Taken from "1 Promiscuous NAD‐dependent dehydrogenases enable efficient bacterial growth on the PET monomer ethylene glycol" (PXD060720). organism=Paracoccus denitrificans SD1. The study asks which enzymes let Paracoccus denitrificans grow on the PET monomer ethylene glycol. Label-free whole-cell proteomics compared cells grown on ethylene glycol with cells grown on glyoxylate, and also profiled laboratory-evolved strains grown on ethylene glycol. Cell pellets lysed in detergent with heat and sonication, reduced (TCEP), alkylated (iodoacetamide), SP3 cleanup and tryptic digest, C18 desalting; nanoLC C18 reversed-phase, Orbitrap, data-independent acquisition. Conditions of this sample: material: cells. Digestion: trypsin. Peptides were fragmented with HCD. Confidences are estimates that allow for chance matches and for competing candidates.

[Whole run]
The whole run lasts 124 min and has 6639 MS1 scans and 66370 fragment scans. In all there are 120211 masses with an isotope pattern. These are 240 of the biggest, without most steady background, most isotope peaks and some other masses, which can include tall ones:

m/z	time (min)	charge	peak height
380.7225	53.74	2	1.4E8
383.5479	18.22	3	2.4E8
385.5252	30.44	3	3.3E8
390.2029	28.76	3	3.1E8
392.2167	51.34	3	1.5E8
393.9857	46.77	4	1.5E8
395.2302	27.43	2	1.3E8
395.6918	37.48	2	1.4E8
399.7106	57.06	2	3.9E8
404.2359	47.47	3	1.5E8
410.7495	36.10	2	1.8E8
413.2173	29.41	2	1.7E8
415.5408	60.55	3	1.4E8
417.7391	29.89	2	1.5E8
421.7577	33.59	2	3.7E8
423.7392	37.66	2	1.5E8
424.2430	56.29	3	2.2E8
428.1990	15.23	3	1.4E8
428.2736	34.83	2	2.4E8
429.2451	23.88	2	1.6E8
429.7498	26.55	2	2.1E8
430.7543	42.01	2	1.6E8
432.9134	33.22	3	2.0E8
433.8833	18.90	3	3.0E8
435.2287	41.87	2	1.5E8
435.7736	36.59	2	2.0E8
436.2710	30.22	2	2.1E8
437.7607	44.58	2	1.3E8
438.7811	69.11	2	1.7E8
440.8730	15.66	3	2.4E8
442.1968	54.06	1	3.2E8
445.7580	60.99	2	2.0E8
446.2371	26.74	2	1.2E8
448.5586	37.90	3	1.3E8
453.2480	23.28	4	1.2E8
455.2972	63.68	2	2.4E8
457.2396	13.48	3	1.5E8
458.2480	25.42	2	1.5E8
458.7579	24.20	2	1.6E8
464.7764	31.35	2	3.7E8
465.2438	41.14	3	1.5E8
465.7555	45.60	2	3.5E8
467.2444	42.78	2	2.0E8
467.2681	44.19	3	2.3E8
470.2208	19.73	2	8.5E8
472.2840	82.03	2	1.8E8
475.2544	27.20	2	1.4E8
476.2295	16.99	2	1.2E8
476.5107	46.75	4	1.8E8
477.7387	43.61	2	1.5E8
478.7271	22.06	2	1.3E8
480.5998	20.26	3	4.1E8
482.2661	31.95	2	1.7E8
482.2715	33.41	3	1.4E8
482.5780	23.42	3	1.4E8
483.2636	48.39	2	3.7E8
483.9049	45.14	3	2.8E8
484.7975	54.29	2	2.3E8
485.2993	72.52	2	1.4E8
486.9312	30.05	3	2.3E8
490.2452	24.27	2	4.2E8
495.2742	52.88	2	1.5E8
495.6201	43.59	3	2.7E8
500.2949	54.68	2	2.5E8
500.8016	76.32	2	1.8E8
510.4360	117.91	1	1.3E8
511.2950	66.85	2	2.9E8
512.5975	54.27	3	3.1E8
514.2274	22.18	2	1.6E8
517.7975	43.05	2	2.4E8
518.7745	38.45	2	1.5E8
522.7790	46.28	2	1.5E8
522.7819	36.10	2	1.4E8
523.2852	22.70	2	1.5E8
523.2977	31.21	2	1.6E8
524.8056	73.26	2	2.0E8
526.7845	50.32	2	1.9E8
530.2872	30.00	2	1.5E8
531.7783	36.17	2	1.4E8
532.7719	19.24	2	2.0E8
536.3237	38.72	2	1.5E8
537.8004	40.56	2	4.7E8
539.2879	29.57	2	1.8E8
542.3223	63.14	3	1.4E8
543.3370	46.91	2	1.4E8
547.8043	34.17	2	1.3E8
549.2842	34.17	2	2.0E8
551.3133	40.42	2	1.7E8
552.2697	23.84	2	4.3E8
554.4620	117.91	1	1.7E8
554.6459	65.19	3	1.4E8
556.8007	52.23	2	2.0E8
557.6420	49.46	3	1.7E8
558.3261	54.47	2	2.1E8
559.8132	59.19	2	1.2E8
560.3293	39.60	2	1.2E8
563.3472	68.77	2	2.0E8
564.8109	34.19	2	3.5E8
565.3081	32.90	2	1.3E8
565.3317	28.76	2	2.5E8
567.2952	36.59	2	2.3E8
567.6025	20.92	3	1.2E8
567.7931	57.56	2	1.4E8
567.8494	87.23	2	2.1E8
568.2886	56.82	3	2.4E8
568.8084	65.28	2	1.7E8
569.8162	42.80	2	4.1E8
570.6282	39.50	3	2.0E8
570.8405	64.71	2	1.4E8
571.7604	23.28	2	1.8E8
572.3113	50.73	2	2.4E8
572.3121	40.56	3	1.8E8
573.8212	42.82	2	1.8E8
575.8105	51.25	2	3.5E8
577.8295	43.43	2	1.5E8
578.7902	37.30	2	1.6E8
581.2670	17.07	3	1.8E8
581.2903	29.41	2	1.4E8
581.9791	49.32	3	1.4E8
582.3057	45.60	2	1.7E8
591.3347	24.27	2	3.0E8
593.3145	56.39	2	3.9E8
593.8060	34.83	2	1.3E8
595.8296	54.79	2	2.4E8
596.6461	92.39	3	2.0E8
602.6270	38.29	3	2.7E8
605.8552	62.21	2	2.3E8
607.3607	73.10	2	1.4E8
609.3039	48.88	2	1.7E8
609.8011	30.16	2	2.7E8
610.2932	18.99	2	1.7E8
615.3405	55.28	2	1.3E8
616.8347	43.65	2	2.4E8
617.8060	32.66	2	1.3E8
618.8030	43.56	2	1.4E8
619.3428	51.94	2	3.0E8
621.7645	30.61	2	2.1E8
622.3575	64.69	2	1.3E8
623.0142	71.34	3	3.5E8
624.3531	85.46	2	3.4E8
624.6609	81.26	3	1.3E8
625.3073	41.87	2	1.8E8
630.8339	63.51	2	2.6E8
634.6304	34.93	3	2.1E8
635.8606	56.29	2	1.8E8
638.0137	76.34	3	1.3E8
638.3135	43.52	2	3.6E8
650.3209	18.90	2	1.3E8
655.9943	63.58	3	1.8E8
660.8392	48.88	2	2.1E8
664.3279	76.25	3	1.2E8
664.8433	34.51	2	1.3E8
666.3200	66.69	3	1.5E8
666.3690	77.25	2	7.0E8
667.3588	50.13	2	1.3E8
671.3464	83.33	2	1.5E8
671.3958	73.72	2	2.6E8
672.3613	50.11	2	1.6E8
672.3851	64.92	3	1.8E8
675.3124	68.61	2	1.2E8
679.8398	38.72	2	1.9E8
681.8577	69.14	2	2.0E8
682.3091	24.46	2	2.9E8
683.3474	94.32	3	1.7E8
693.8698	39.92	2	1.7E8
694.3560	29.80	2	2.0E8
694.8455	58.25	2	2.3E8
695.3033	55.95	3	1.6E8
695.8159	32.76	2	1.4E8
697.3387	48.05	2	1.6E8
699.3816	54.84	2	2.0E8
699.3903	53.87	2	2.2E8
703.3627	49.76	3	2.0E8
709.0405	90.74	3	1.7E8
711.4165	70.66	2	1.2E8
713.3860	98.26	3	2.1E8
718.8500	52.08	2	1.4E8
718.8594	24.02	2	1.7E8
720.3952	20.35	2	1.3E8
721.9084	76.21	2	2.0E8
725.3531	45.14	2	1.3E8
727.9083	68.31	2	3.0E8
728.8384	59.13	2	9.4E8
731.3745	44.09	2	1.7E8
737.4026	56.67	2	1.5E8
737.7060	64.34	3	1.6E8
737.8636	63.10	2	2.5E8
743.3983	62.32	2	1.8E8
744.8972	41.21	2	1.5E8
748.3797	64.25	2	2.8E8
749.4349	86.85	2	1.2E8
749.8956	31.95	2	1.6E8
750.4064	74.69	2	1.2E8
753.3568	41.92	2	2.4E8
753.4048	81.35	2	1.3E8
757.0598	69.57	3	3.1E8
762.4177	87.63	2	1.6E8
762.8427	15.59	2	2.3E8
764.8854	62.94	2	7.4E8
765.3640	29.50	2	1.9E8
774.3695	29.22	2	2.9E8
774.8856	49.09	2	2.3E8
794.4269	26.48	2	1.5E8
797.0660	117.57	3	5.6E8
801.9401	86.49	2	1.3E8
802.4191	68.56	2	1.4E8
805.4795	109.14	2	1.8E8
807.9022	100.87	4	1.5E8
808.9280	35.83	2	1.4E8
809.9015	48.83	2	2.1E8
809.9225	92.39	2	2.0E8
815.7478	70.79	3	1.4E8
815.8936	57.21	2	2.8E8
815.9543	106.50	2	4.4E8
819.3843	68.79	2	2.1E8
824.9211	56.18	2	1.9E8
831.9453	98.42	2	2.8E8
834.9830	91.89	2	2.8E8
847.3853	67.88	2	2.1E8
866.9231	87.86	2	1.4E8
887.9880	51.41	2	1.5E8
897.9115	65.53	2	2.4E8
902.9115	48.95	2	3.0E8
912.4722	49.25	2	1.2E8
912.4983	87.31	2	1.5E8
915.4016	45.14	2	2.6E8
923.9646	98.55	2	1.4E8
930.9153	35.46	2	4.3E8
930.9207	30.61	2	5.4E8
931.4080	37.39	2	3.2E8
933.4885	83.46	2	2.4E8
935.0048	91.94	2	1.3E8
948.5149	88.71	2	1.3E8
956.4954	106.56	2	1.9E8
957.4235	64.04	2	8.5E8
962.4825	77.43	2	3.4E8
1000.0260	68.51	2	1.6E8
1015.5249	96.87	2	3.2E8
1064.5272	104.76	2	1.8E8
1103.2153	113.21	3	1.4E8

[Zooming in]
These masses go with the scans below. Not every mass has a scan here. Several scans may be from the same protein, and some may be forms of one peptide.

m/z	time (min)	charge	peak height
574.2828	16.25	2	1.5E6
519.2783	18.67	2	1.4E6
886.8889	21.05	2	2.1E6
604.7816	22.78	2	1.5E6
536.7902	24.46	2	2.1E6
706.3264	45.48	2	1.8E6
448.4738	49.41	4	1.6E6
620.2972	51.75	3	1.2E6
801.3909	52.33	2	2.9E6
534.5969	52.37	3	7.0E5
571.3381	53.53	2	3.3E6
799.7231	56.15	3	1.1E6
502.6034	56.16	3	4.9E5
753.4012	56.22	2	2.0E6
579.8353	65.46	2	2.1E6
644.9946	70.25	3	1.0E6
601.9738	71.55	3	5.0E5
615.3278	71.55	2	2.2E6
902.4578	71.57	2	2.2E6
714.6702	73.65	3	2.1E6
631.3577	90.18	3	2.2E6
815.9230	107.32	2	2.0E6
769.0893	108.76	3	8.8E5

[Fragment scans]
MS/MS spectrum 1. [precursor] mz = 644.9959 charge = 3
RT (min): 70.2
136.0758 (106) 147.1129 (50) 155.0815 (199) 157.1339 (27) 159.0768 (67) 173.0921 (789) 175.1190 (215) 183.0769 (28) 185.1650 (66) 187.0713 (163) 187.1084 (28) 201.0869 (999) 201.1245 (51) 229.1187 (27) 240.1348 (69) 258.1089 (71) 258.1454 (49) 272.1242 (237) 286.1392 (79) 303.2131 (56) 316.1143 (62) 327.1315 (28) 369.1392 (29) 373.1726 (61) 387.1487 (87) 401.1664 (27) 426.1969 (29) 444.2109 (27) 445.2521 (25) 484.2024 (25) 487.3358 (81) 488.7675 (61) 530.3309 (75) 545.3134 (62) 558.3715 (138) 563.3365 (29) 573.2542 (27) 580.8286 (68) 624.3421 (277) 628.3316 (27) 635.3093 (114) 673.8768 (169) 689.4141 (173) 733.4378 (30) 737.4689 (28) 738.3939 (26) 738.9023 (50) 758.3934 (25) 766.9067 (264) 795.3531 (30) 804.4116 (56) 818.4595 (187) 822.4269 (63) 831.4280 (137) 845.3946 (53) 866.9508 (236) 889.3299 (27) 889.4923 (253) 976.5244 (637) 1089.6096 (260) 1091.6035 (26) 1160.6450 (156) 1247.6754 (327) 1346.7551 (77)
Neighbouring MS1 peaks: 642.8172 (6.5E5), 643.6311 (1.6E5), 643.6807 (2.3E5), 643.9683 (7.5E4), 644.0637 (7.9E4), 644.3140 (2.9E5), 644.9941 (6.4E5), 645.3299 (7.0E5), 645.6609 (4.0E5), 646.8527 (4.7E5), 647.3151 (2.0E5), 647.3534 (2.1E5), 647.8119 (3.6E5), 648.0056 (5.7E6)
Match: AEAEGEVSALSAEMAALKR (prob. 0.99)
Annotation: int. SA at 159.08, a2 at 173.09, y1 at 175.12, b2-H2O at 183.08, int. EG at 187.07, int. VS at 187.11, b2 at 201.09, int. LS at 201.12, int. EV at 229.12, int. VSA-H2O at 240.13, int. AEG at 258.11, int. VSA at 258.15, b3 at 272.12, int. GEV at 286.14, y2 at 303.21, int. EGE at 316.11, a4 at 373.17, int. EAEG at 387.15, b4 at 401.17, y8²⁺ at 445.25, y4 at 487.34, y9²⁺ at 488.77, y10²⁺ at 545.31, y5 at 558.37, y11²⁺ at 580.83, y12²⁺ at 624.34, y13²⁺ at 673.88, y6 at 689.41, y14²⁺ at 738.39, y15-NH3²⁺ at 758.39, y15²⁺ at 766.91, y7 at 818.46, y16-H2O²⁺ at 822.43, y16²⁺ at 831.43, y17²⁺ at 866.95, y8 at 889.49, y9 at 976.52, y10 at 1089.61, y11 at 1160.65, y12 at 1247.68, y13 at 1346.76

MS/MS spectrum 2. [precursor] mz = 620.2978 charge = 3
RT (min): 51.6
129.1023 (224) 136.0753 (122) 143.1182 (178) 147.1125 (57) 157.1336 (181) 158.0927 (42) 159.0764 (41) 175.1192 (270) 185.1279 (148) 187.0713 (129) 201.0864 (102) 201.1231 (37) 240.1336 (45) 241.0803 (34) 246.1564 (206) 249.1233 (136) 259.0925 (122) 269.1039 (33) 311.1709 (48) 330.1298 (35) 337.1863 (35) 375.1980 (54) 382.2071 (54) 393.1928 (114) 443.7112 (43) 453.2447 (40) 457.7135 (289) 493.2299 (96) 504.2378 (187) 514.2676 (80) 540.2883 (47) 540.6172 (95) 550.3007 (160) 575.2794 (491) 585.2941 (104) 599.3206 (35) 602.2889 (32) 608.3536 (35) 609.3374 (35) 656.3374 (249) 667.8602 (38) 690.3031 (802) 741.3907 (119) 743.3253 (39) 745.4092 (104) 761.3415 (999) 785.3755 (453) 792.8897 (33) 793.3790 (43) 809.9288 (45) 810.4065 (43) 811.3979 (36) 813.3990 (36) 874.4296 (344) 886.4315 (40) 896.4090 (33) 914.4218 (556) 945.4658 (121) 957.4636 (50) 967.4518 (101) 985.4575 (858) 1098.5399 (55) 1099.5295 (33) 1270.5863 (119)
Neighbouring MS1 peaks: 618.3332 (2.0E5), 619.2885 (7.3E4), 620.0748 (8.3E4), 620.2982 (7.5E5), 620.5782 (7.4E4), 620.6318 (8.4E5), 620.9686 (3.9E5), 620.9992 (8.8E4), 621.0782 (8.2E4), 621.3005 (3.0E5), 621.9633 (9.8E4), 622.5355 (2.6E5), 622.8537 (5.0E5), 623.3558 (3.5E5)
Match: ERVEAAEEALADAEEAR (prob. 0.99)
Annotation: int. AL-CO at 157.13, y1-NH3 at 158.09, int. AD-CO at 159.08, y1 at 175.12, int. AL at 185.13, int. AD at 187.07, int. EA at 201.09, int. EE-H2O at 241.08, y2 at 246.16, b4-NH3²⁺ at 249.12, int. EE at 259.09, int. AEE at 330.13, y3 at 375.20, b7²⁺ at 393.19, b8²⁺ at 457.71, b9²⁺ at 493.23, y4 at 504.24, b4 at 514.27, y5 at 575.28, b5 at 585.29, b6 at 656.34, y6 at 690.30, y7-H2O at 743.33, y7 at 761.34, b7 at 785.38, y8 at 874.43, a8 at 886.43, b8-H2O at 896.41, b8 at 914.42, y9 at 945.47, a9 at 957.46, b9-H2O at 967.45, b9 at 985.46, b10 at 1098.54

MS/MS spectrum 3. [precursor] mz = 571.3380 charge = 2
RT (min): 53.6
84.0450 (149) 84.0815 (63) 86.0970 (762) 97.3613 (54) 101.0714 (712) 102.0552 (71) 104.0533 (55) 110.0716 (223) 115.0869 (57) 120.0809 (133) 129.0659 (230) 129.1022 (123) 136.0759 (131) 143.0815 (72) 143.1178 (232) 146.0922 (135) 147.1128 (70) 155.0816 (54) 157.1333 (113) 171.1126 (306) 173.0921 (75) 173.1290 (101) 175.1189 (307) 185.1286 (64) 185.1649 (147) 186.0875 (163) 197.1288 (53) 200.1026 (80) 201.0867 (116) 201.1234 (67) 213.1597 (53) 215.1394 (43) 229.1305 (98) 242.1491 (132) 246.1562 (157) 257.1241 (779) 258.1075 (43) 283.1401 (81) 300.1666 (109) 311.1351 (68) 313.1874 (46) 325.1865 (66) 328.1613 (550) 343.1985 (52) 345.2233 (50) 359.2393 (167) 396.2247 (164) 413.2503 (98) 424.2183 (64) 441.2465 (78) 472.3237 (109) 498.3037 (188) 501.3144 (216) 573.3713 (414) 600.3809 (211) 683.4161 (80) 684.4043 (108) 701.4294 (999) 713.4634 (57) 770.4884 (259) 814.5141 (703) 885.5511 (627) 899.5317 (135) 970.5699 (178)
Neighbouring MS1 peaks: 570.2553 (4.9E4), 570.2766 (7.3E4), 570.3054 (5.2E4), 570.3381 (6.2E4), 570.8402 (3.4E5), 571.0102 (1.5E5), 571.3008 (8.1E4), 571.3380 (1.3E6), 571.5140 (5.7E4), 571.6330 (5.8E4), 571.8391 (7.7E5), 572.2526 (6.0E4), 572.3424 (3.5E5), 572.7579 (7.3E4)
Match: AGQAIQTLLAR (prob. 0.99)
Annotation: imm(Q-NH3) at 84.05, imm(L/I) at 86.10, a2 at 101.07, b2 at 129.07, int. AI-CO at 157.13, y1 at 175.12, int. AI at 185.13, int. GQ at 186.09, int. TL-H2O at 197.13, int. QA at 200.10, int. TL at 215.14, a3 at 229.13, int. IQ at 242.15, y2 at 246.16, b3 at 257.12, a4 at 300.17, b4-NH3 at 311.14, int. QAI at 313.19, int. IQT-H2O at 325.19, b4 at 328.16, int. IQT at 343.20, y3 at 359.24, a5 at 413.25, b5-NH3 at 424.22, b5 at 441.25, y4 at 472.32, y9-H2O²⁺ at 498.30, y5 at 573.37, y6-H2O at 683.42, y6-NH3 at 684.40, y6 at 701.43, y7 at 814.51, y8 at 885.55

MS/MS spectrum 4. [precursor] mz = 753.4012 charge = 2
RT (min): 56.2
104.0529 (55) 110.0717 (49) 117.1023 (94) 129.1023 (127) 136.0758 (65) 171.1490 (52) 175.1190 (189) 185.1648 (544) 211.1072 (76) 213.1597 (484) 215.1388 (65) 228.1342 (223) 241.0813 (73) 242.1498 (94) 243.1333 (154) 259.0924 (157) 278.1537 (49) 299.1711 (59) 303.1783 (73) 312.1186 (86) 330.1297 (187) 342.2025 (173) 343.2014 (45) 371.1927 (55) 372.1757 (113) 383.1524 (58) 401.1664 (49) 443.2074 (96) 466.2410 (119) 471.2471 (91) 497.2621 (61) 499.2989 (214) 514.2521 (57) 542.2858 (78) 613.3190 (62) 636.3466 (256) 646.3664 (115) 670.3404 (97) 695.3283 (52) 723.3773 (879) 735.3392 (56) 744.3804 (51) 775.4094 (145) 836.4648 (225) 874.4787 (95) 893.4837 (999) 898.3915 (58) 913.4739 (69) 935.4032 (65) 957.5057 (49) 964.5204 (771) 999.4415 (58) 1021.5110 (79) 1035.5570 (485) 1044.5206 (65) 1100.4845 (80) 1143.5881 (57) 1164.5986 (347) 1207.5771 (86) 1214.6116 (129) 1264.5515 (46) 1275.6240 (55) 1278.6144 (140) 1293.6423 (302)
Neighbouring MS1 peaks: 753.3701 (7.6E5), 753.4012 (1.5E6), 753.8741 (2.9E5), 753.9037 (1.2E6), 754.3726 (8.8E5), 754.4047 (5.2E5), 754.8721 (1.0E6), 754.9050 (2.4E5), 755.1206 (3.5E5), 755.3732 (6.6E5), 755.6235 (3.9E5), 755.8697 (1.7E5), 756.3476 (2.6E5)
Match: VLEEAAGISGLYQR (prob. 0.99)
Annotation: imm(Y) at 136.08, y1 at 175.12, a2 at 185.16, b2 at 213.16, int. LE-CO at 215.14, int. EE-H2O at 241.08, int. AGI at 242.15, int. LE at 243.13, int. EE at 259.09, y2 at 303.18, int. EEA-H2O at 312.12, int. EEA at 330.13, b3 at 342.20, int. LEE at 372.18, int. EEAA at 401.17, y3 at 466.24, b4 at 471.25, b5 at 542.29, b6 at 613.32, y5 at 636.35, b7 at 670.34, y6 at 723.38, y7 at 836.46, y8 at 893.48, y9 at 964.52, y10 at 1035.56, y11 at 1164.60, y12-H2O at 1275.62, y12 at 1293.64
Probable co-eluting peptide: LKDAQNTAAMLTTYNEVDMK [z=3] - y2 at 278.15, y6 at 735.34, y7 at 898.39, b9 at 913.47, y8 at 999.44, b10 at 1044.52

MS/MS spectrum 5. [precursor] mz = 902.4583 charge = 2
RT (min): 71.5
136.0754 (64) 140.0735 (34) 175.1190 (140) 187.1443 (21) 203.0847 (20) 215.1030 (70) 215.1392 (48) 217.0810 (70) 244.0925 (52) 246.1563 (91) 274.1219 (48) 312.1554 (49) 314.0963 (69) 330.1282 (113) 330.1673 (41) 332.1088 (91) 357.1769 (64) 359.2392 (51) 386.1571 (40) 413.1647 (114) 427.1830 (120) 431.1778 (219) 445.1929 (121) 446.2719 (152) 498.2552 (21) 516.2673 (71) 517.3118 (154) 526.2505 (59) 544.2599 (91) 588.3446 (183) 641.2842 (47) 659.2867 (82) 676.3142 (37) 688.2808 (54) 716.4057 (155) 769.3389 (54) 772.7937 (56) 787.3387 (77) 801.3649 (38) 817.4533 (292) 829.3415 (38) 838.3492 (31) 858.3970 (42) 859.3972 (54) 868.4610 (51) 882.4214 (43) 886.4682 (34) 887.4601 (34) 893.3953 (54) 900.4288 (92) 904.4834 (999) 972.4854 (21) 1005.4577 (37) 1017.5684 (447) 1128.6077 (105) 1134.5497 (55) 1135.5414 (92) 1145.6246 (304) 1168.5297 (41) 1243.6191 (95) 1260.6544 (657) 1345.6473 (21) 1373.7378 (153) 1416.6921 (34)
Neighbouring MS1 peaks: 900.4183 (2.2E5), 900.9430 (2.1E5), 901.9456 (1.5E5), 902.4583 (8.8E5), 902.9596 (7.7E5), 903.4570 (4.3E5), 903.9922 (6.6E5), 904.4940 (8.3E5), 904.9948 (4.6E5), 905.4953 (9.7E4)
Match: VDDTLDQLSTQAASLAR (prob. 0.99)
Annotation: y1 at 175.12, int. TL-CO at 187.14, b2 at 215.10, int. TL at 215.14, int. DT at 217.08, int. DQ at 244.09, y2 at 246.16, int. DTL-H2O at 312.16, int. DDT-H2O at 314.10, b3 at 330.13, int. DTL at 330.17, int. DDT at 332.11, int. LDQ at 357.18, y3 at 359.24, b4-H2O at 413.16, b4 at 431.18, int. DDTL at 445.19, y4 at 446.27, a5 at 516.27, y5 at 517.31, b5-H2O at 526.25, b5 at 544.26, y6 at 588.34, b6-H2O at 641.28, b6 at 659.29, y7 at 716.41, b7-H2O at 769.34, b7 at 787.34, y8 at 817.45, b8-H2O at 882.42, y9-H2O at 886.47, y9-NH3 at 887.46, b8 at 900.43, y9 at 904.48, y10 at 1017.57, y11-NH3 at 1128.61, y11 at 1145.62, y12-NH3 at 1243.62, y12 at 1260.65, y13 at 1373.74

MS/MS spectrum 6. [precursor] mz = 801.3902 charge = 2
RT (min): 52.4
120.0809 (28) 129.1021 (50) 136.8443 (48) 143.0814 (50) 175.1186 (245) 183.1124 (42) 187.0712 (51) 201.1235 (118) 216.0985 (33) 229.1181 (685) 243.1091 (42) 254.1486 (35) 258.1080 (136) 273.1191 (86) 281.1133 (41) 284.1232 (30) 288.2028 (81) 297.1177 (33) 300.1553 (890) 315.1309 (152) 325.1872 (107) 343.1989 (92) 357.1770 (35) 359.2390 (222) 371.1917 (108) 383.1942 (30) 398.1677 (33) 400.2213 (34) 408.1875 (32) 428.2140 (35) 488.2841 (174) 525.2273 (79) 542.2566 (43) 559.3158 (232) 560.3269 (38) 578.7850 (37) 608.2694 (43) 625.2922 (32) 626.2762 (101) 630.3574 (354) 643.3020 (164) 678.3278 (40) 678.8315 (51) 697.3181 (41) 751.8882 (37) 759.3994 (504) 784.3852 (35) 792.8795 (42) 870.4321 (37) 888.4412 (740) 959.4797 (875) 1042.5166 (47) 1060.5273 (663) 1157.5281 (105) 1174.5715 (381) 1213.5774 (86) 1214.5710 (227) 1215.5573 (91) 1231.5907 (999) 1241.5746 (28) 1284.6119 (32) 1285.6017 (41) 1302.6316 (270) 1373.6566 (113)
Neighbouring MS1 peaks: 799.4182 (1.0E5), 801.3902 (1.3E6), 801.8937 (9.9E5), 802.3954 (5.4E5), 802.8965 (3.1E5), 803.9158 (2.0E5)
Match: LDAAGNTAEEAAEALR (prob. 0.99)
Annotation: int. AA at 143.08, y1 at 175.12, int. DA at 187.07, a2 at 201.12, int. NT at 216.10, b2 at 229.12, int. AGN at 243.11, int. DAA at 258.11, int. GNT at 273.12, y2 at 288.20, b3 at 300.16, int. DAAG at 315.13, a4 at 343.20, y3 at 359.24, b4 at 371.19, a5 at 400.22, b5 at 428.21, y4 at 488.28, b6-NH3 at 525.23, b6 at 542.26, y5 at 559.32, y11-H2O²⁺ at 578.79, b7-H2O at 625.29, b7-NH3 at 626.28, y6 at 630.36, b7 at 643.30, y14-H2O²⁺ at 678.33, y14-H2O²⁺ M+1 at 678.83, b8-NH3 at 697.32, y7 at 759.40, parent-NH3²⁺ at 792.88, y8-H2O at 870.43, y8 at 888.44, y9 at 959.48, y10-H2O at 1042.52, y10 at 1060.53, y11 at 1174.57, y12-H2O at 1213.58, y12-NH3 at 1214.57, y12 at 1231.59, y13-H2O at 1284.61, y13-NH3 at 1285.60, y13 at 1302.63, y14 at 1373.66

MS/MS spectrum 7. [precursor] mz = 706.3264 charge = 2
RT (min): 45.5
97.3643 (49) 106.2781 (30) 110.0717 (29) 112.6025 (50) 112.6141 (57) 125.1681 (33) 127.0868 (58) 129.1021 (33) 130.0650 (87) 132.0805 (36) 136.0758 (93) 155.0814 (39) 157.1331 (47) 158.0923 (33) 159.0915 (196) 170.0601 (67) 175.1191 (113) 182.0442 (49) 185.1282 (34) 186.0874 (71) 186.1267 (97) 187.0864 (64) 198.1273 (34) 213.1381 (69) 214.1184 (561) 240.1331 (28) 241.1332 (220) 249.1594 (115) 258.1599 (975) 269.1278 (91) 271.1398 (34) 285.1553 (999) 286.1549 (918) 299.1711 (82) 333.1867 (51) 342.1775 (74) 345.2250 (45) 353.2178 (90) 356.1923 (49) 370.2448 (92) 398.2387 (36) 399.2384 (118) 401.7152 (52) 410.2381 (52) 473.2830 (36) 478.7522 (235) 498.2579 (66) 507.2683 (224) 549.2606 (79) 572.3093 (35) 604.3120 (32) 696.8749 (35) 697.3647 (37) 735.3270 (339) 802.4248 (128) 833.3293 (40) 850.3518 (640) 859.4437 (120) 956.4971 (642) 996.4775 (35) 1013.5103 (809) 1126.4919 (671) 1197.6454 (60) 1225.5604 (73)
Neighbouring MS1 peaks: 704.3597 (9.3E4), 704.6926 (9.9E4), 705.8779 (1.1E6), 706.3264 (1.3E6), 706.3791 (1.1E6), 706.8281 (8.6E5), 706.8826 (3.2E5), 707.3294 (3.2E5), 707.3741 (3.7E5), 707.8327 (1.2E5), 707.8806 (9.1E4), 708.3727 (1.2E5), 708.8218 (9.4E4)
Match: WVIYN(deam)GESEASR (prob. 0.99)
Annotation: imm(Y) at 136.08, y1-NH3 at 158.09, imm(W) at 159.09, y1 at 175.12, a2 at 258.16, b2 at 286.15, y3 at 333.19, b3 at 399.24, y5 at 549.26, y7 at 735.33, y8-NH3 at 833.33, y8 at 850.35, y10 at 1126.49, y11 at 1225.56

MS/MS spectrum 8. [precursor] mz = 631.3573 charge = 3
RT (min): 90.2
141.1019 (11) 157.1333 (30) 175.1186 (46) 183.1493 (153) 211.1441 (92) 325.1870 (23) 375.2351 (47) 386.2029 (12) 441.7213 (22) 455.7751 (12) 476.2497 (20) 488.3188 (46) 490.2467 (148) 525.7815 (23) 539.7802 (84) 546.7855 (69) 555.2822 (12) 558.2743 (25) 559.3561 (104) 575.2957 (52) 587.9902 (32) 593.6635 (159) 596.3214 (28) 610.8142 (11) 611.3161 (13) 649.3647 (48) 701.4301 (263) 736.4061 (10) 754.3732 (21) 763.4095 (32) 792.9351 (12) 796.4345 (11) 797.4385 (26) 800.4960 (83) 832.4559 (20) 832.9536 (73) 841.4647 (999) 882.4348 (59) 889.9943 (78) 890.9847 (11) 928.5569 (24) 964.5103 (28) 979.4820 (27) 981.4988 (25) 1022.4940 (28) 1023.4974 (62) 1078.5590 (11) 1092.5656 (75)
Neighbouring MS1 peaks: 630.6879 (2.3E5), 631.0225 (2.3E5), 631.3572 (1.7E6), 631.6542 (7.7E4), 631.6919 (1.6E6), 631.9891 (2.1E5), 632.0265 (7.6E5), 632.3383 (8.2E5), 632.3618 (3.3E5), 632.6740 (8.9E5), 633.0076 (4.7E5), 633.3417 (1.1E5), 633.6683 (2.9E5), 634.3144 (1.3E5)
Match: LPPLREEEQVAAAILSR (prob. 0.99)
Annotation: y1 at 175.12, a2 at 183.15, b2 at 211.14, y3 at 375.24, y9-H2O²⁺ at 455.78, y4 at 488.32, b9²⁺ at 546.79, y5 at 559.36, y16³⁺ at 593.66, b10²⁺ at 596.32, y7 at 701.43, int. PLREEE at 754.37, y14²⁺ at 792.94, y8 at 800.50, y15-H2O²⁺ at 832.46, y15-NH3²⁺ at 832.95, y15²⁺ at 841.46, y16²⁺ at 889.99, y9 at 928.56, b8 at 964.51, b9 at 1092.57

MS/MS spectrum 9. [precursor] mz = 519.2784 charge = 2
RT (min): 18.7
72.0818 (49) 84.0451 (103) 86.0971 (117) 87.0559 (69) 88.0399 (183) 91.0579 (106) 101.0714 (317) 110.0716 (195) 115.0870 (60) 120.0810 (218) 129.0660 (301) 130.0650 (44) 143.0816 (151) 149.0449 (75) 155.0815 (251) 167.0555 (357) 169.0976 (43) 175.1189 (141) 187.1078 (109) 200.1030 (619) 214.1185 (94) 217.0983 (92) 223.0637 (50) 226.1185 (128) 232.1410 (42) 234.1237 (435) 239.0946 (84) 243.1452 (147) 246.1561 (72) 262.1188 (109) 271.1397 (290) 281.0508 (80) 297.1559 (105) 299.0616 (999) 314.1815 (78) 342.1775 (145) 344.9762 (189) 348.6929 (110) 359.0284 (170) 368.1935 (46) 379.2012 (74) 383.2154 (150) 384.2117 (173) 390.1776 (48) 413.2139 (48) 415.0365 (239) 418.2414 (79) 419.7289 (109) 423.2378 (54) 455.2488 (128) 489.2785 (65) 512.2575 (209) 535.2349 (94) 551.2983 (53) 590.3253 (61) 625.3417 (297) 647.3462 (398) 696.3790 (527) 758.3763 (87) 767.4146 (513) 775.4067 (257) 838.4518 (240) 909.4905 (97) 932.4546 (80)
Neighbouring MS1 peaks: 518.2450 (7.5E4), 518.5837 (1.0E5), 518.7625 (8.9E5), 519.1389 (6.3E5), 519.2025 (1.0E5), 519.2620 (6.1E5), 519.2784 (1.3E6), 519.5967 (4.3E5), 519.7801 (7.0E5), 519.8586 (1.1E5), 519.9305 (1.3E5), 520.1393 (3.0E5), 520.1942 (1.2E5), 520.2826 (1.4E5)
Match: GAAAAALEHAR (prob. 0.99)
Annotation: imm(E-H2O) at 84.05, imm(L/I) at 86.10, a2 at 101.07, imm(H) at 110.07, int. AA-CO at 115.09, b2 at 129.07, int. AA at 143.08, y1 at 175.12, b3 at 200.10, int. AAA at 214.12, a4 at 243.15, y2 at 246.16, b4 at 271.14, a5 at 314.18, b5 at 342.18, y6²⁺ at 348.69, y3 at 383.22, y7²⁺ at 384.21, b6 at 413.21, y8²⁺ at 419.73, y9²⁺ at 455.25, y4 at 512.26, y5 at 625.34, y6 at 696.38, y7 at 767.41, y8 at 838.45, y9 at 909.49
Probable co-eluting peptide: NFQGTASVGR [z=2] - y2 at 232.14, b2 at 262.12, b3 at 390.18, y4 at 418.24, y5 at 489.28, y6 at 590.33, y7 at 647.35, y8 at 775.41

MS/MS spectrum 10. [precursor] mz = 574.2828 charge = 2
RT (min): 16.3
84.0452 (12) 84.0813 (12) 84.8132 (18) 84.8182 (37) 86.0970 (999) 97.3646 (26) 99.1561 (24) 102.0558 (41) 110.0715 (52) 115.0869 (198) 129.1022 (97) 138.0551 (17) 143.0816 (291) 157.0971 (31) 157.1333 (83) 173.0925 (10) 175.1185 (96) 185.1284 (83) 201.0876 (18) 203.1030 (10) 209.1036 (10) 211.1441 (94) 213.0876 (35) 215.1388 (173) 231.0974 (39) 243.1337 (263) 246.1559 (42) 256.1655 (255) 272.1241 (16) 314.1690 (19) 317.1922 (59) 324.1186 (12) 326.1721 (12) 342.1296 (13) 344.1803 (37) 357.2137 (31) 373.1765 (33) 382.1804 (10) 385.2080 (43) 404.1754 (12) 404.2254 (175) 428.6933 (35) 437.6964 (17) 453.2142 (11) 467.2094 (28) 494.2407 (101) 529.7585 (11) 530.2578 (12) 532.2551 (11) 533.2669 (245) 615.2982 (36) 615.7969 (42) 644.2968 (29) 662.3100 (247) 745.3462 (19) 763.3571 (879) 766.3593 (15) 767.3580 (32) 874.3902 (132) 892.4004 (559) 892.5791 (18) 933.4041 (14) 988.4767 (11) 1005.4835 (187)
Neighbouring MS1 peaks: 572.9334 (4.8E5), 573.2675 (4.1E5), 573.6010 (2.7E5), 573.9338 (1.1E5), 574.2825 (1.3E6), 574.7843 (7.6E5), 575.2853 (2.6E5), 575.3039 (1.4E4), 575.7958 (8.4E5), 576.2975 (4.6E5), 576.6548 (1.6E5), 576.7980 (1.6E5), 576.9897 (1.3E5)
Match: AALETEESAAR (prob. 0.99)
Annotation: imm(E-H2O) at 84.05, imm(L/I) at 86.10, imm(E) at 102.06, a2 at 115.09, b2 at 143.08, int. AL-CO at 157.13, y1 at 175.12, int. AL at 185.13, int. ET-CO at 203.10, int. ET-H2O at 213.09, int. LE-CO at 215.14, int. ET at 231.10, int. LE at 243.13, y2 at 246.16, b3 at 256.17, int. ALE at 314.17, y3 at 317.19, int. LET-H2O at 326.17, int. LET at 344.18, a4 at 357.21, y7-H2O²⁺ at 373.18, y7²⁺ at 382.18, b4 at 385.21, y4 at 404.23, y8-H2O²⁺ at 437.70, y9-H2O²⁺ at 494.24, y10-H2O²⁺ at 529.76, y10-H2O²⁺ M+1 at 530.26, y5 at 533.27, b6 at 615.30, y6-H2O at 644.30, y6 at 662.31, y7-H2O at 745.35, y7 at 763.36, y8-H2O at 874.39, y8 at 892.40, y9 at 1005.48

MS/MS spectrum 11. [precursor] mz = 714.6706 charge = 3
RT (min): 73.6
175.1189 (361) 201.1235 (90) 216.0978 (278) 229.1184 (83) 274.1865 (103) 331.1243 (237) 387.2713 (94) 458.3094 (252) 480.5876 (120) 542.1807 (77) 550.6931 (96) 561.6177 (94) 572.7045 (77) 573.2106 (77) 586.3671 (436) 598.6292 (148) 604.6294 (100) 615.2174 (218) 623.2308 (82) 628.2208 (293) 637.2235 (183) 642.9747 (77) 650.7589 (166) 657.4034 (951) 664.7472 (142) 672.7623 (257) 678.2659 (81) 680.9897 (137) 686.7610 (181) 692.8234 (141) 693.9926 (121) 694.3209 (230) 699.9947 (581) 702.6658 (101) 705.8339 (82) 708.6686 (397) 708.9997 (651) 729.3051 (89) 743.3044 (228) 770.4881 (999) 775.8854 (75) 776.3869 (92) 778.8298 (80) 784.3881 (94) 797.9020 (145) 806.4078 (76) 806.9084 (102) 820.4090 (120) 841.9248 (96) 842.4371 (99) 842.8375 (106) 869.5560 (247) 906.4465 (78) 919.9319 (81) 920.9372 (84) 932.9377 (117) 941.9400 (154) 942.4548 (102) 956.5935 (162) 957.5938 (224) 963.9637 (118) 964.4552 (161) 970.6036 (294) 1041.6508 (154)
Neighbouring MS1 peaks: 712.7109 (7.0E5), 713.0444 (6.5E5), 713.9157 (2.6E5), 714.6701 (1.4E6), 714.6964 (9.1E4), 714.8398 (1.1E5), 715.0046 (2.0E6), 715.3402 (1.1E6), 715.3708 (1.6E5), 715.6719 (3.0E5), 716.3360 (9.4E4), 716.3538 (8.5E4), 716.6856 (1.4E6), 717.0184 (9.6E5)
Match: none found

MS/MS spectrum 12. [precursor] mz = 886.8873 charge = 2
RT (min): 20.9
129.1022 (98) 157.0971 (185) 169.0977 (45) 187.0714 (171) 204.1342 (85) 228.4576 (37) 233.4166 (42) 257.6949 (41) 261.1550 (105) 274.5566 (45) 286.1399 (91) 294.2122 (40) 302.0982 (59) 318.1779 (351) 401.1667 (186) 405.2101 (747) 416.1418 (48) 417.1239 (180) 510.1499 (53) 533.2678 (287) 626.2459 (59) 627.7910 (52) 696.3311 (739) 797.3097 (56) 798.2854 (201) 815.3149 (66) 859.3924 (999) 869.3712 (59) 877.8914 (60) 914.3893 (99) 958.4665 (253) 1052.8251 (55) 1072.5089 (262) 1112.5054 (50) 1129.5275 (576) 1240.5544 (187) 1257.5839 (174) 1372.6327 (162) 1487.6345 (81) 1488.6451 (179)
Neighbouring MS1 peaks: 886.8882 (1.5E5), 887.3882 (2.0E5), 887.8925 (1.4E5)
Match: VGEDDQGNVYYQSGGGK (prob. 0.99)
Annotation: a2 at 129.10, b2 at 157.10, int. GE at 187.07, y2 at 204.13, y3 at 261.16, b3 at 286.14, int. GED at 302.10, y4 at 318.18, b4 at 401.17, y5 at 405.21, int. DDQG at 416.14, int. GEDD at 417.12, y6 at 533.27, b6-H2O at 626.25, y7 at 696.33, b8-H2O at 797.31, b8-NH3 at 798.29, b8 at 815.31, y8 at 859.39, parent-H2O²⁺ at 877.89, b9 at 914.39, y9 at 958.47, y10 at 1072.51, y11-NH3 at 1112.51, y11 at 1129.53, y12-NH3 at 1240.55, y12 at 1257.58, y14 at 1487.63

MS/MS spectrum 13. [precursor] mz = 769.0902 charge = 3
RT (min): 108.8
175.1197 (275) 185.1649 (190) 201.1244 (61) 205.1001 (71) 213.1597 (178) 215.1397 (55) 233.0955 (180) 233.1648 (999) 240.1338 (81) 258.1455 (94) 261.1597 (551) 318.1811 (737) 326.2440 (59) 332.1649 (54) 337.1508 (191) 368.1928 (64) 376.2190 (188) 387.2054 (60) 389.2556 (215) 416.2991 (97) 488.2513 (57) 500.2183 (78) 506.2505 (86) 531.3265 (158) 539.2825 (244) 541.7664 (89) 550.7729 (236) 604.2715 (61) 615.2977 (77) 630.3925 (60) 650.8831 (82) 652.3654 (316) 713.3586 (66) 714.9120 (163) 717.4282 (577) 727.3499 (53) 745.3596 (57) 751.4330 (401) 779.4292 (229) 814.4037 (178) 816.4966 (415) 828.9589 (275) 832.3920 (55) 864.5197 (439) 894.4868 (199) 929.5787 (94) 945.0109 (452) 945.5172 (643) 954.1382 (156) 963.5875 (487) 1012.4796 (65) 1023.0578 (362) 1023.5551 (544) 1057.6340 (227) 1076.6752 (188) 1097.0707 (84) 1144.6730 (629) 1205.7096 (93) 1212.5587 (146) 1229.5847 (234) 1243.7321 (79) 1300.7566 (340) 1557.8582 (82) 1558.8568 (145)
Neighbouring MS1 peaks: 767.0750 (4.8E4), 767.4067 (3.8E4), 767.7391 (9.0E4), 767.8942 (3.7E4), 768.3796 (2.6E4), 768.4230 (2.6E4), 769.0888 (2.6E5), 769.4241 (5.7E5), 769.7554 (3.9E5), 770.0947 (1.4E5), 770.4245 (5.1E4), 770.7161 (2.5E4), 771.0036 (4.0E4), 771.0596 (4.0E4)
Match: LFGVTMVEQGVSQLVSVDLKR (prob. 0.99)
Annotation: y1 at 175.12, int. LV-CO at 185.16, int. VT at 201.12, int. TM-CO at 205.10, int. LV at 213.16, int. TM at 233.10, a2 at 233.16, int. GVT-H2O at 240.13, int. GVT at 258.15, b2 at 261.16, b3 at 318.18, int. VTM at 332.16, y3 at 416.30, y4 at 531.33, y5 at 630.39, y12²⁺ at 650.88, y13²⁺ at 714.91, y6 at 717.43, y14²⁺ at 779.43, y7 at 816.50, y16²⁺ at 894.49, y8 at 929.58, y17²⁺ at 945.01, y17²⁺ M+1 at 945.52, y19²⁺ at 1023.06, y19²⁺ M+1 at 1023.56, y9 at 1057.63, y10 at 1144.67, y11 at 1243.73, y12 at 1300.76, y14 at 1557.86, y14 M+1 at 1558.86
Probable co-eluting peptide: QPQYSPLTNAEIVIVIYAGTK [z=3] - y4 at 376.22, y5 at 539.28, b5 at 604.27, y6 at 652.37, y7 at 751.43, b7 at 814.40, y8 at 864.52, y9 at 963.59, y10 at 1076.68, y11 at 1205.71, b11 at 1229.58

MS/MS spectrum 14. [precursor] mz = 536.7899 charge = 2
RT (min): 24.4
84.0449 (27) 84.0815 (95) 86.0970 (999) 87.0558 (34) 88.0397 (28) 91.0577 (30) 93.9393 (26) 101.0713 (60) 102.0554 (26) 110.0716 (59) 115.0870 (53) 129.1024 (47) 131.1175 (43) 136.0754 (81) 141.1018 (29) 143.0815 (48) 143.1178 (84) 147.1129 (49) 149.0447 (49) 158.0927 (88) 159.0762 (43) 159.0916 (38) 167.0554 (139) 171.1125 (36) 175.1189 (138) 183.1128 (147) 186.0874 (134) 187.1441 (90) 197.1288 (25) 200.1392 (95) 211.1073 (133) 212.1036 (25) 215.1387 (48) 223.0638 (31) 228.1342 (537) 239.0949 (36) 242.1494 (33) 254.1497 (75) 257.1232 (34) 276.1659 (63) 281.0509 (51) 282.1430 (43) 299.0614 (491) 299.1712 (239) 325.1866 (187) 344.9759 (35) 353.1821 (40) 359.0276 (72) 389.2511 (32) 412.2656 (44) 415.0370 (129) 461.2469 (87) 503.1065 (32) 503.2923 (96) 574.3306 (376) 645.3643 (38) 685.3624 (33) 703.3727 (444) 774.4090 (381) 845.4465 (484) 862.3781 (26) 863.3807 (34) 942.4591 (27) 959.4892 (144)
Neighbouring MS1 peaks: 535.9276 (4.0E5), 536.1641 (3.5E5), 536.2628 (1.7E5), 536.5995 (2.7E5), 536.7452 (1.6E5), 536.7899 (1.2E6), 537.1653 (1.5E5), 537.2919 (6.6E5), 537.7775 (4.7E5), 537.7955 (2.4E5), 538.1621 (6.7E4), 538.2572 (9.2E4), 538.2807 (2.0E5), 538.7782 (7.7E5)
Match: LNAAEANLTR (prob. 0.99)
Annotation: imm(E-H2O) at 84.04, imm(L/I) at 86.10, imm(N) at 87.06, imm(E) at 102.06, int. AA-CO at 115.09, int. AA at 143.08, y1-NH3 at 158.09, y1 at 175.12, int. NA at 186.09, int. LT-CO at 187.14, int. LT-H2O at 197.13, a2 at 200.14, b2-NH3 at 211.11, int. LT at 215.14, b2 at 228.13, int. NAA at 257.12, y2 at 276.17, b3-NH3 at 282.14, b3 at 299.17, b4-NH3 at 353.18, y3 at 389.25, y4 at 503.29, y5 at 574.33, y6-H2O at 685.36, y6 at 703.37, y7 at 774.41, y8 at 845.45, y9-NH3 at 942.46, y9 at 959.49

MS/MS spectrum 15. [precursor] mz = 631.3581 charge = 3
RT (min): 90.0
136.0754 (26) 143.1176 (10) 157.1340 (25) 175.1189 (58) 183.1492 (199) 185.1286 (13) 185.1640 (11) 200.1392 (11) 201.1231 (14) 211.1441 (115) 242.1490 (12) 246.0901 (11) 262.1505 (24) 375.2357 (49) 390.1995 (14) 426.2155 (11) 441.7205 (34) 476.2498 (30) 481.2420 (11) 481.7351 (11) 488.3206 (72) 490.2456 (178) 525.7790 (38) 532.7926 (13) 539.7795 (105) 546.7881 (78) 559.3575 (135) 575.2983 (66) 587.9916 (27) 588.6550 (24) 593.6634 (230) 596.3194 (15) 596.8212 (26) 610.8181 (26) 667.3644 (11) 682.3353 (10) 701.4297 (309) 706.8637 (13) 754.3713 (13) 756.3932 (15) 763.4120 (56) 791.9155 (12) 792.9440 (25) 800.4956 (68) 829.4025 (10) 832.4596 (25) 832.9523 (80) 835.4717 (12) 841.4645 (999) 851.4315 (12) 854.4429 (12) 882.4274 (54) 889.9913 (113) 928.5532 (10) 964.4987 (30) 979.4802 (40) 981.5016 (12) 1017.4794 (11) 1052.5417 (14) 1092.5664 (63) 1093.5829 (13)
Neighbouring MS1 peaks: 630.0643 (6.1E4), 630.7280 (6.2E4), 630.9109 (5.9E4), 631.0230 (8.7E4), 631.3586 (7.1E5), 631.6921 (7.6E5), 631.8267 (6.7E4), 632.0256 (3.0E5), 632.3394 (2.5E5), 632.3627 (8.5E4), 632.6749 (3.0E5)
The same precursor as scan 8 and at about the same time. Recurring here: scan 8's y5, y7, y8, y9, y14²⁺, y15²⁺, y16²⁺ and y16³⁺.
Match: LPPLREEEQVAAAILSR (prob. 0.99)
Annotation: int. AI-CO at 157.13, y1 at 175.12, a2 at 183.15, int. AI at 185.13, int. LS at 201.12, b2 at 211.14, int. VAA at 242.15, y2 at 262.15, y3 at 375.24, y4 at 488.32, b9²⁺ at 546.79, y5 at 559.36, y16³⁺ at 593.66, b10²⁺ at 596.32, b12²⁺ at 667.36, y7 at 701.43, int. PLREEE at 754.37, y14²⁺ at 792.94, y8 at 800.50, y15-H2O²⁺ at 832.46, y15-NH3²⁺ at 832.95, b7 at 835.47, y15²⁺ at 841.46, y16²⁺ at 889.99, y9 at 928.55, b8 at 964.50, b9 at 1092.57

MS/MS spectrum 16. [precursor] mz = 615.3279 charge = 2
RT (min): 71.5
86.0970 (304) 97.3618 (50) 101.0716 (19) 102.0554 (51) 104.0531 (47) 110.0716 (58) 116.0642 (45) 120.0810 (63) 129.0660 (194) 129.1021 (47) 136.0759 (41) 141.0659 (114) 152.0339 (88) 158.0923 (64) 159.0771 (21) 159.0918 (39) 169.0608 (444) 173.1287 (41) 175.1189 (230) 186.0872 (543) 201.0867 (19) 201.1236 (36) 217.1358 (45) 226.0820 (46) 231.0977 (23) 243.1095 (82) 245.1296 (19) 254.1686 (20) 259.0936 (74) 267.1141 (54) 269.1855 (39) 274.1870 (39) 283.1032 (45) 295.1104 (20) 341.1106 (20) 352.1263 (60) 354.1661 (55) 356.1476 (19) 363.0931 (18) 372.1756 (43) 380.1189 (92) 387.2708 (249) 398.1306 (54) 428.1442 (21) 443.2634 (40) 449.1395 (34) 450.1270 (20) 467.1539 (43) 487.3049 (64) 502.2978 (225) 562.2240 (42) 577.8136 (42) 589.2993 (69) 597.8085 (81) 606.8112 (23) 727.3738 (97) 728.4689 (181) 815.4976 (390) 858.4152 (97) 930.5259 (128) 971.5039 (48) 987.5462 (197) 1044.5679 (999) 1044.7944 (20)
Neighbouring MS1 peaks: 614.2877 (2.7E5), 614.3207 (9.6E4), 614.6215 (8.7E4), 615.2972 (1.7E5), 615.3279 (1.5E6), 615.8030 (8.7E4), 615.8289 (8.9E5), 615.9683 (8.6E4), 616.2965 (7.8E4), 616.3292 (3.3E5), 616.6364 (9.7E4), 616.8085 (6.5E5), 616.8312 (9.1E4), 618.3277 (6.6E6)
Match: GQGGDSILDLVR (prob. 0.99)
Annotation: imm(L/I) at 86.10, imm(Q) at 101.07, a2 at 158.09, b2-NH3 at 169.06, int. SI-CO at 173.13, y1 at 175.12, b2 at 186.09, int. SI at 201.12, b3-NH3 at 226.08, b3 at 243.11, y2 at 274.19, b4-NH3 at 283.10, y3 at 387.27, b5-NH3 at 398.13, y4 at 502.30, y11-H2O²⁺ at 577.81, parent-NH3²⁺ at 606.81, y6 at 728.47, y7 at 815.50, y8 at 930.53, y9 at 987.55, y10 at 1044.57
Probable co-eluting peptide: EELMIFYER [z=2] - b2 at 259.09, b3 at 372.18, y5 at 727.37, y6 at 858.42, y7 at 971.50

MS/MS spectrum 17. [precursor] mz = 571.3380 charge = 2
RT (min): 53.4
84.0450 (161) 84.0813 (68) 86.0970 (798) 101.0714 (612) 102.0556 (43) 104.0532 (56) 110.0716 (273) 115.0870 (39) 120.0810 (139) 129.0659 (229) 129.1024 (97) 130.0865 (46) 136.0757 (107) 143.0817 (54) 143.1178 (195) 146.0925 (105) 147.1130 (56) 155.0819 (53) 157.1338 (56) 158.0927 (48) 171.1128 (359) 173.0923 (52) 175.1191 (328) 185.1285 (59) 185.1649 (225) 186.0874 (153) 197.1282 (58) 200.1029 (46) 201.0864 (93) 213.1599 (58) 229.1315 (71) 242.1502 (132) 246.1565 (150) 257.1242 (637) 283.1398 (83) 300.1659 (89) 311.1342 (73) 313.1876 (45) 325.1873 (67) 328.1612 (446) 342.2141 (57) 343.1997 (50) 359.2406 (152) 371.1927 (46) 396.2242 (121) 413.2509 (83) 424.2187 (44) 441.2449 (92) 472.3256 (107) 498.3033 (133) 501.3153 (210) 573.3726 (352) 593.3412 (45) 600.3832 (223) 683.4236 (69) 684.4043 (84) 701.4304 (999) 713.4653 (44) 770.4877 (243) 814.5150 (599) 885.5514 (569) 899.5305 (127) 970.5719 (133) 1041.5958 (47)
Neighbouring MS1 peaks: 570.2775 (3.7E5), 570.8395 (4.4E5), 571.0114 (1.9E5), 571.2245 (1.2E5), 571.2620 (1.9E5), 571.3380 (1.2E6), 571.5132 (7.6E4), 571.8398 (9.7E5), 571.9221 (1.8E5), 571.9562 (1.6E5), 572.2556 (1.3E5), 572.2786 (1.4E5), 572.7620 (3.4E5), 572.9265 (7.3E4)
Same precursor as scan 3 and at about the same time. Recurring here: that scan's y1, y2, y3, y4, y5, y6, y7 and y8.
Match: AGQAIQTLLAR (prob. 0.99)
Annotation: imm(Q-NH3) at 84.05, imm(L/I) at 86.10, a2 at 101.07, b2 at 129.07, int. AI-CO at 157.13, y1-NH3 at 158.09, y1 at 175.12, int. AI at 185.13, int. GQ at 186.09, int. QA at 200.10, a3 at 229.13, int. IQ at 242.15, y2 at 246.16, b3 at 257.12, a4 at 300.17, b4-NH3 at 311.13, int. QAI at 313.19, int. IQT-H2O at 325.19, b4 at 328.16, y3-NH3 at 342.21, int. IQT at 343.20, y3 at 359.24, a5 at 413.25, b5-NH3 at 424.22, b5 at 441.24, y4 at 472.33, y9-H2O²⁺ at 498.30, y5 at 573.37, y6-H2O at 683.42, y6-NH3 at 684.40, y6 at 701.43, y7 at 814.52, y8 at 885.55

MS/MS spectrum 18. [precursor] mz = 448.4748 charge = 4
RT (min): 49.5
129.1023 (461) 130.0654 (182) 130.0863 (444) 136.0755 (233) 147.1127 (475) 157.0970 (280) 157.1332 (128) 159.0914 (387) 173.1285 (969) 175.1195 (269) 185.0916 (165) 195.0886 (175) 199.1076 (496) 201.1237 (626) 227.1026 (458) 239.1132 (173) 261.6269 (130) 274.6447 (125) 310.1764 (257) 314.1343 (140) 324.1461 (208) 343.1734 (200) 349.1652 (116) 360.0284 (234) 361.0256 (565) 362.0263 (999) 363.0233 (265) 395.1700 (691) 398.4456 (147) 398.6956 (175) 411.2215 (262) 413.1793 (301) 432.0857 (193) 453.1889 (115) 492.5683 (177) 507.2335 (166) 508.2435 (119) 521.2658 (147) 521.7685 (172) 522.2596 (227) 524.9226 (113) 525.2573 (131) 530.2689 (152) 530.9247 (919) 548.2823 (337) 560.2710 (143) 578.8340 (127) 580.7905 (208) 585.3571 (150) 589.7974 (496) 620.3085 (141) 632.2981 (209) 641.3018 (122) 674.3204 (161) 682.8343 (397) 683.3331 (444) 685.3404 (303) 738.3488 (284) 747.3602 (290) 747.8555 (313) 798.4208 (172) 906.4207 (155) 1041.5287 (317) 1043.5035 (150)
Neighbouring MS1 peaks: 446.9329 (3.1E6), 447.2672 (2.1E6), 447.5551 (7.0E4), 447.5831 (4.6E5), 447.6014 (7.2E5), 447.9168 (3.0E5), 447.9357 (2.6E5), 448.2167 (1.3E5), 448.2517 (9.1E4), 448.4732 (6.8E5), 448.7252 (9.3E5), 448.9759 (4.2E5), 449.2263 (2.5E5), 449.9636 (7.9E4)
Match: ISPEWHGWLHHTYK (prob. 0.99)
Annotation: y1-H2O at 129.10, y1-NH3 at 130.09, imm(Y) at 136.08, y1 at 147.11, int. SP-CO at 157.10, imm(W) at 159.09, a2 at 173.13, int. SP at 185.09, int. HG at 195.09, int. PE-CO at 199.11, b2 at 201.12, int. PE at 227.10, int. HT at 239.11, y4²⁺ at 274.64, y2 at 310.18, int. SPE at 314.13, int. WH at 324.15, y5²⁺ at 343.17, int. PEW-H2O at 395.17, y12⁴⁺ at 398.45, y12⁴⁺ M+1 at 398.70, y3 at 411.22, int. PEW at 413.18, int. EWH at 453.19, y8²⁺ at 521.27, y8²⁺ M+1 at 521.77, y4-H2O at 530.27, y12³⁺ at 530.92, y4 at 548.28, y9-H2O²⁺ at 580.79, y9²⁺ at 589.80, y10-NH3²⁺ at 674.32, y10²⁺ at 682.83, y10²⁺ M+1 at 683.33, y5 at 685.34, y11-H2O²⁺ at 738.35, y11²⁺ at 747.36, y11²⁺ M+1 at 747.86, y6 at 798.42, y8 at 1041.53

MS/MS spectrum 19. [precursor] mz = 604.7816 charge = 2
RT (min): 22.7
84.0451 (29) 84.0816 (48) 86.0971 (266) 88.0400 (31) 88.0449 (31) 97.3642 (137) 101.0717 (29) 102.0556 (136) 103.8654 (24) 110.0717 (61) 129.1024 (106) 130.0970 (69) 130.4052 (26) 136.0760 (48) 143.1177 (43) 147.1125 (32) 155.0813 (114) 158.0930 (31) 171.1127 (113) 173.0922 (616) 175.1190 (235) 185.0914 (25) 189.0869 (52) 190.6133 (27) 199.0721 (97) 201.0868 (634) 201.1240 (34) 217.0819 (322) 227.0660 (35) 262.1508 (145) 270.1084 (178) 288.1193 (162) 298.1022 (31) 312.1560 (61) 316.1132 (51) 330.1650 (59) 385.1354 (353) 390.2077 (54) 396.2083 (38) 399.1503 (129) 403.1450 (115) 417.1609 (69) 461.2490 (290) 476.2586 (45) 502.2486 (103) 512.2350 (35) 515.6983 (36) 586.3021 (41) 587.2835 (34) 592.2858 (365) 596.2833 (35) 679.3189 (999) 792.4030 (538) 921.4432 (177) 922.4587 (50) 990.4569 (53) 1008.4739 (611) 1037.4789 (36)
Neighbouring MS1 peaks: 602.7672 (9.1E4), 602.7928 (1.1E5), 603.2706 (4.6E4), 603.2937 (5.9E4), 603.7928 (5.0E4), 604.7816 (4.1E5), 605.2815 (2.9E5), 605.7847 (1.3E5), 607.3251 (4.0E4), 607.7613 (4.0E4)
Match: AESELSMAQSR (prob. 0.99)
Annotation: imm(E-H2O) at 84.05, imm(L/I) at 86.10, imm(Q) at 101.07, imm(E) at 102.06, y1-NH3 at 158.09, a2 at 173.09, y1 at 175.12, int. ES-CO at 189.09, int. ES-H2O at 199.07, b2 at 201.09, int. LS at 201.12, int. ES at 217.08, y2 at 262.15, b3-H2O at 270.11, b3 at 288.12, int. SEL-H2O at 312.16, int. SEL at 330.17, y3 at 390.21, b4-H2O at 399.15, b4 at 417.16, y4 at 461.25, b5-H2O at 512.24, y5 at 592.29, y6 at 679.32, y7 at 792.40, y8 at 921.44, y9 at 1008.47

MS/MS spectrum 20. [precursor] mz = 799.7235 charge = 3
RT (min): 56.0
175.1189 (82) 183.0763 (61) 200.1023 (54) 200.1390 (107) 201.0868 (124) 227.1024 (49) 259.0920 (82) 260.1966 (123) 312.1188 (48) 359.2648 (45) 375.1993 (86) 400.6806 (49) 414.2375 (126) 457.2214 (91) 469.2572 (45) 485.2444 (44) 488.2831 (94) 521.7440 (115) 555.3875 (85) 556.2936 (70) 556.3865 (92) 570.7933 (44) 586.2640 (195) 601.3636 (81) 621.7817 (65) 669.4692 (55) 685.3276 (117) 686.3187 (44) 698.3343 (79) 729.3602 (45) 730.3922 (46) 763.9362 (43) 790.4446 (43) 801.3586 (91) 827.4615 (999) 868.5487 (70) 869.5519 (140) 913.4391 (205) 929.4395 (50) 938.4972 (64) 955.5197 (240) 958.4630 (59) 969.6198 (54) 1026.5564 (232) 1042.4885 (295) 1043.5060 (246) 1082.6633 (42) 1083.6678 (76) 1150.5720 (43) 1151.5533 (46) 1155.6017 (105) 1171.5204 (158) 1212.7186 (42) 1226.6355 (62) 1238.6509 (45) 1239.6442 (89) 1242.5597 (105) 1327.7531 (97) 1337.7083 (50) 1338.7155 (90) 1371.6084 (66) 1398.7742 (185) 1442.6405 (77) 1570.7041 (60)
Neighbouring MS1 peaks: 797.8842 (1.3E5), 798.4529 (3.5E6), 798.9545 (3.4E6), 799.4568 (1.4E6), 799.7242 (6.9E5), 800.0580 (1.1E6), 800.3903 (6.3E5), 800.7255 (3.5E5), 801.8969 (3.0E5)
Match: REQAAEDLEEAEAQPEILAER (prob. 0.99)
Annotation: y1 at 175.12, int. AE-H2O at 183.08, int. QA at 200.10, int. AE at 201.09, int. PE at 227.10, int. EE at 259.09, y3 at 375.20, b7²⁺ at 400.68, y7²⁺ at 414.24, b8²⁺ at 457.22, y8-H2O²⁺ at 469.26, b4 at 485.24, y4 at 488.28, b9²⁺ at 521.74, b10²⁺ at 586.26, y5 at 601.36, b11²⁺ at 621.78, b6 at 685.33, y7 at 827.46, b8 at 913.44, y8-NH3 at 938.50, y8 at 955.52, y9 at 1026.56, b9 at 1042.49, y10 at 1155.60, b10 at 1171.52, y11 at 1226.64, b11 at 1242.56, b12 at 1371.61, b13 at 1442.64, b14 at 1570.70

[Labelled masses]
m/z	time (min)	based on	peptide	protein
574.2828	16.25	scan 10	AALETEESAAR	smc
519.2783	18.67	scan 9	GAAAAALEHAR	smc
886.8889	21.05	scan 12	VGEDDQGNVYYQSGGGK	NADH:ubiquinone oxidoreductase 17.2 kD subunit (A1B1H8)
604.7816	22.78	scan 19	AESELSMAQSR	smc
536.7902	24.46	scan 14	LNAAEANLTR	smc
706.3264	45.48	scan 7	WVIYN(deam)GESEASR	NADH:ubiquinone oxidoreductase 17.2 kD subunit (A1B1H8)
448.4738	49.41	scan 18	ISPEWHGWLHHTYK	NADH:ubiquinone oxidoreductase 17.2 kD subunit (A1B1H8)
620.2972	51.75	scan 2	ERVEAAEEALADAEEAR	smc
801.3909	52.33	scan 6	LDAAGNTAEEAAEALR	smc
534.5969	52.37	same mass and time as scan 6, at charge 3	LDAAGNTAEEAAEALR	smc
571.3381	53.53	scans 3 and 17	AGQAIQTLLAR	smc
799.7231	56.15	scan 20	REQAAEDLEEAEAQPEILAER	smc
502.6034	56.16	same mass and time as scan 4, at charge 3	VLEEAAGISGLYQR	smc
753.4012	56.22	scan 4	VLEEAAGISGLYQR	smc
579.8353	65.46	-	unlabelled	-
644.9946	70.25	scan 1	AEAEGEVSALSAEMAALKR	smc
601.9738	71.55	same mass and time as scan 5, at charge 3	VDDTLDQLSTQAASLAR	smc
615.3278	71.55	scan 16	GQGGDSILDLVR	smc
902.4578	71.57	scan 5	VDDTLDQLSTQAASLAR	smc
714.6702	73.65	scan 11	unlabelled	-
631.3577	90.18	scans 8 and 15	LPPLREEEQVAAAILSR	smc
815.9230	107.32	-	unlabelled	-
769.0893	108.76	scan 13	LFGVTMVEQGVSQLVSVDLKR	smc

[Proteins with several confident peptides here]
- Scans 1, 2, 3, 4, 5, 6, 8, 9, 10, 13, 14, 15, 16, 17, 19 and 20: 14 peptides of Chromosome partition protein Smc (smc, A1B5M8). These scans cover residues 183-196, 204-230, 299-315, 330-340, 383-398, 472-499, 503-521, 526-537, 716-726, 762-772, 831-851 and 1141-1161 of its 1167 residues.
- Scans 7, 12 and 18: 3 peptides of NADH:ubiquinone oxidoreductase 17.2 kD subunit (Pden_1267, A1B1H8). These scans cover residues 29-45 and 48-73 of its 124 residues.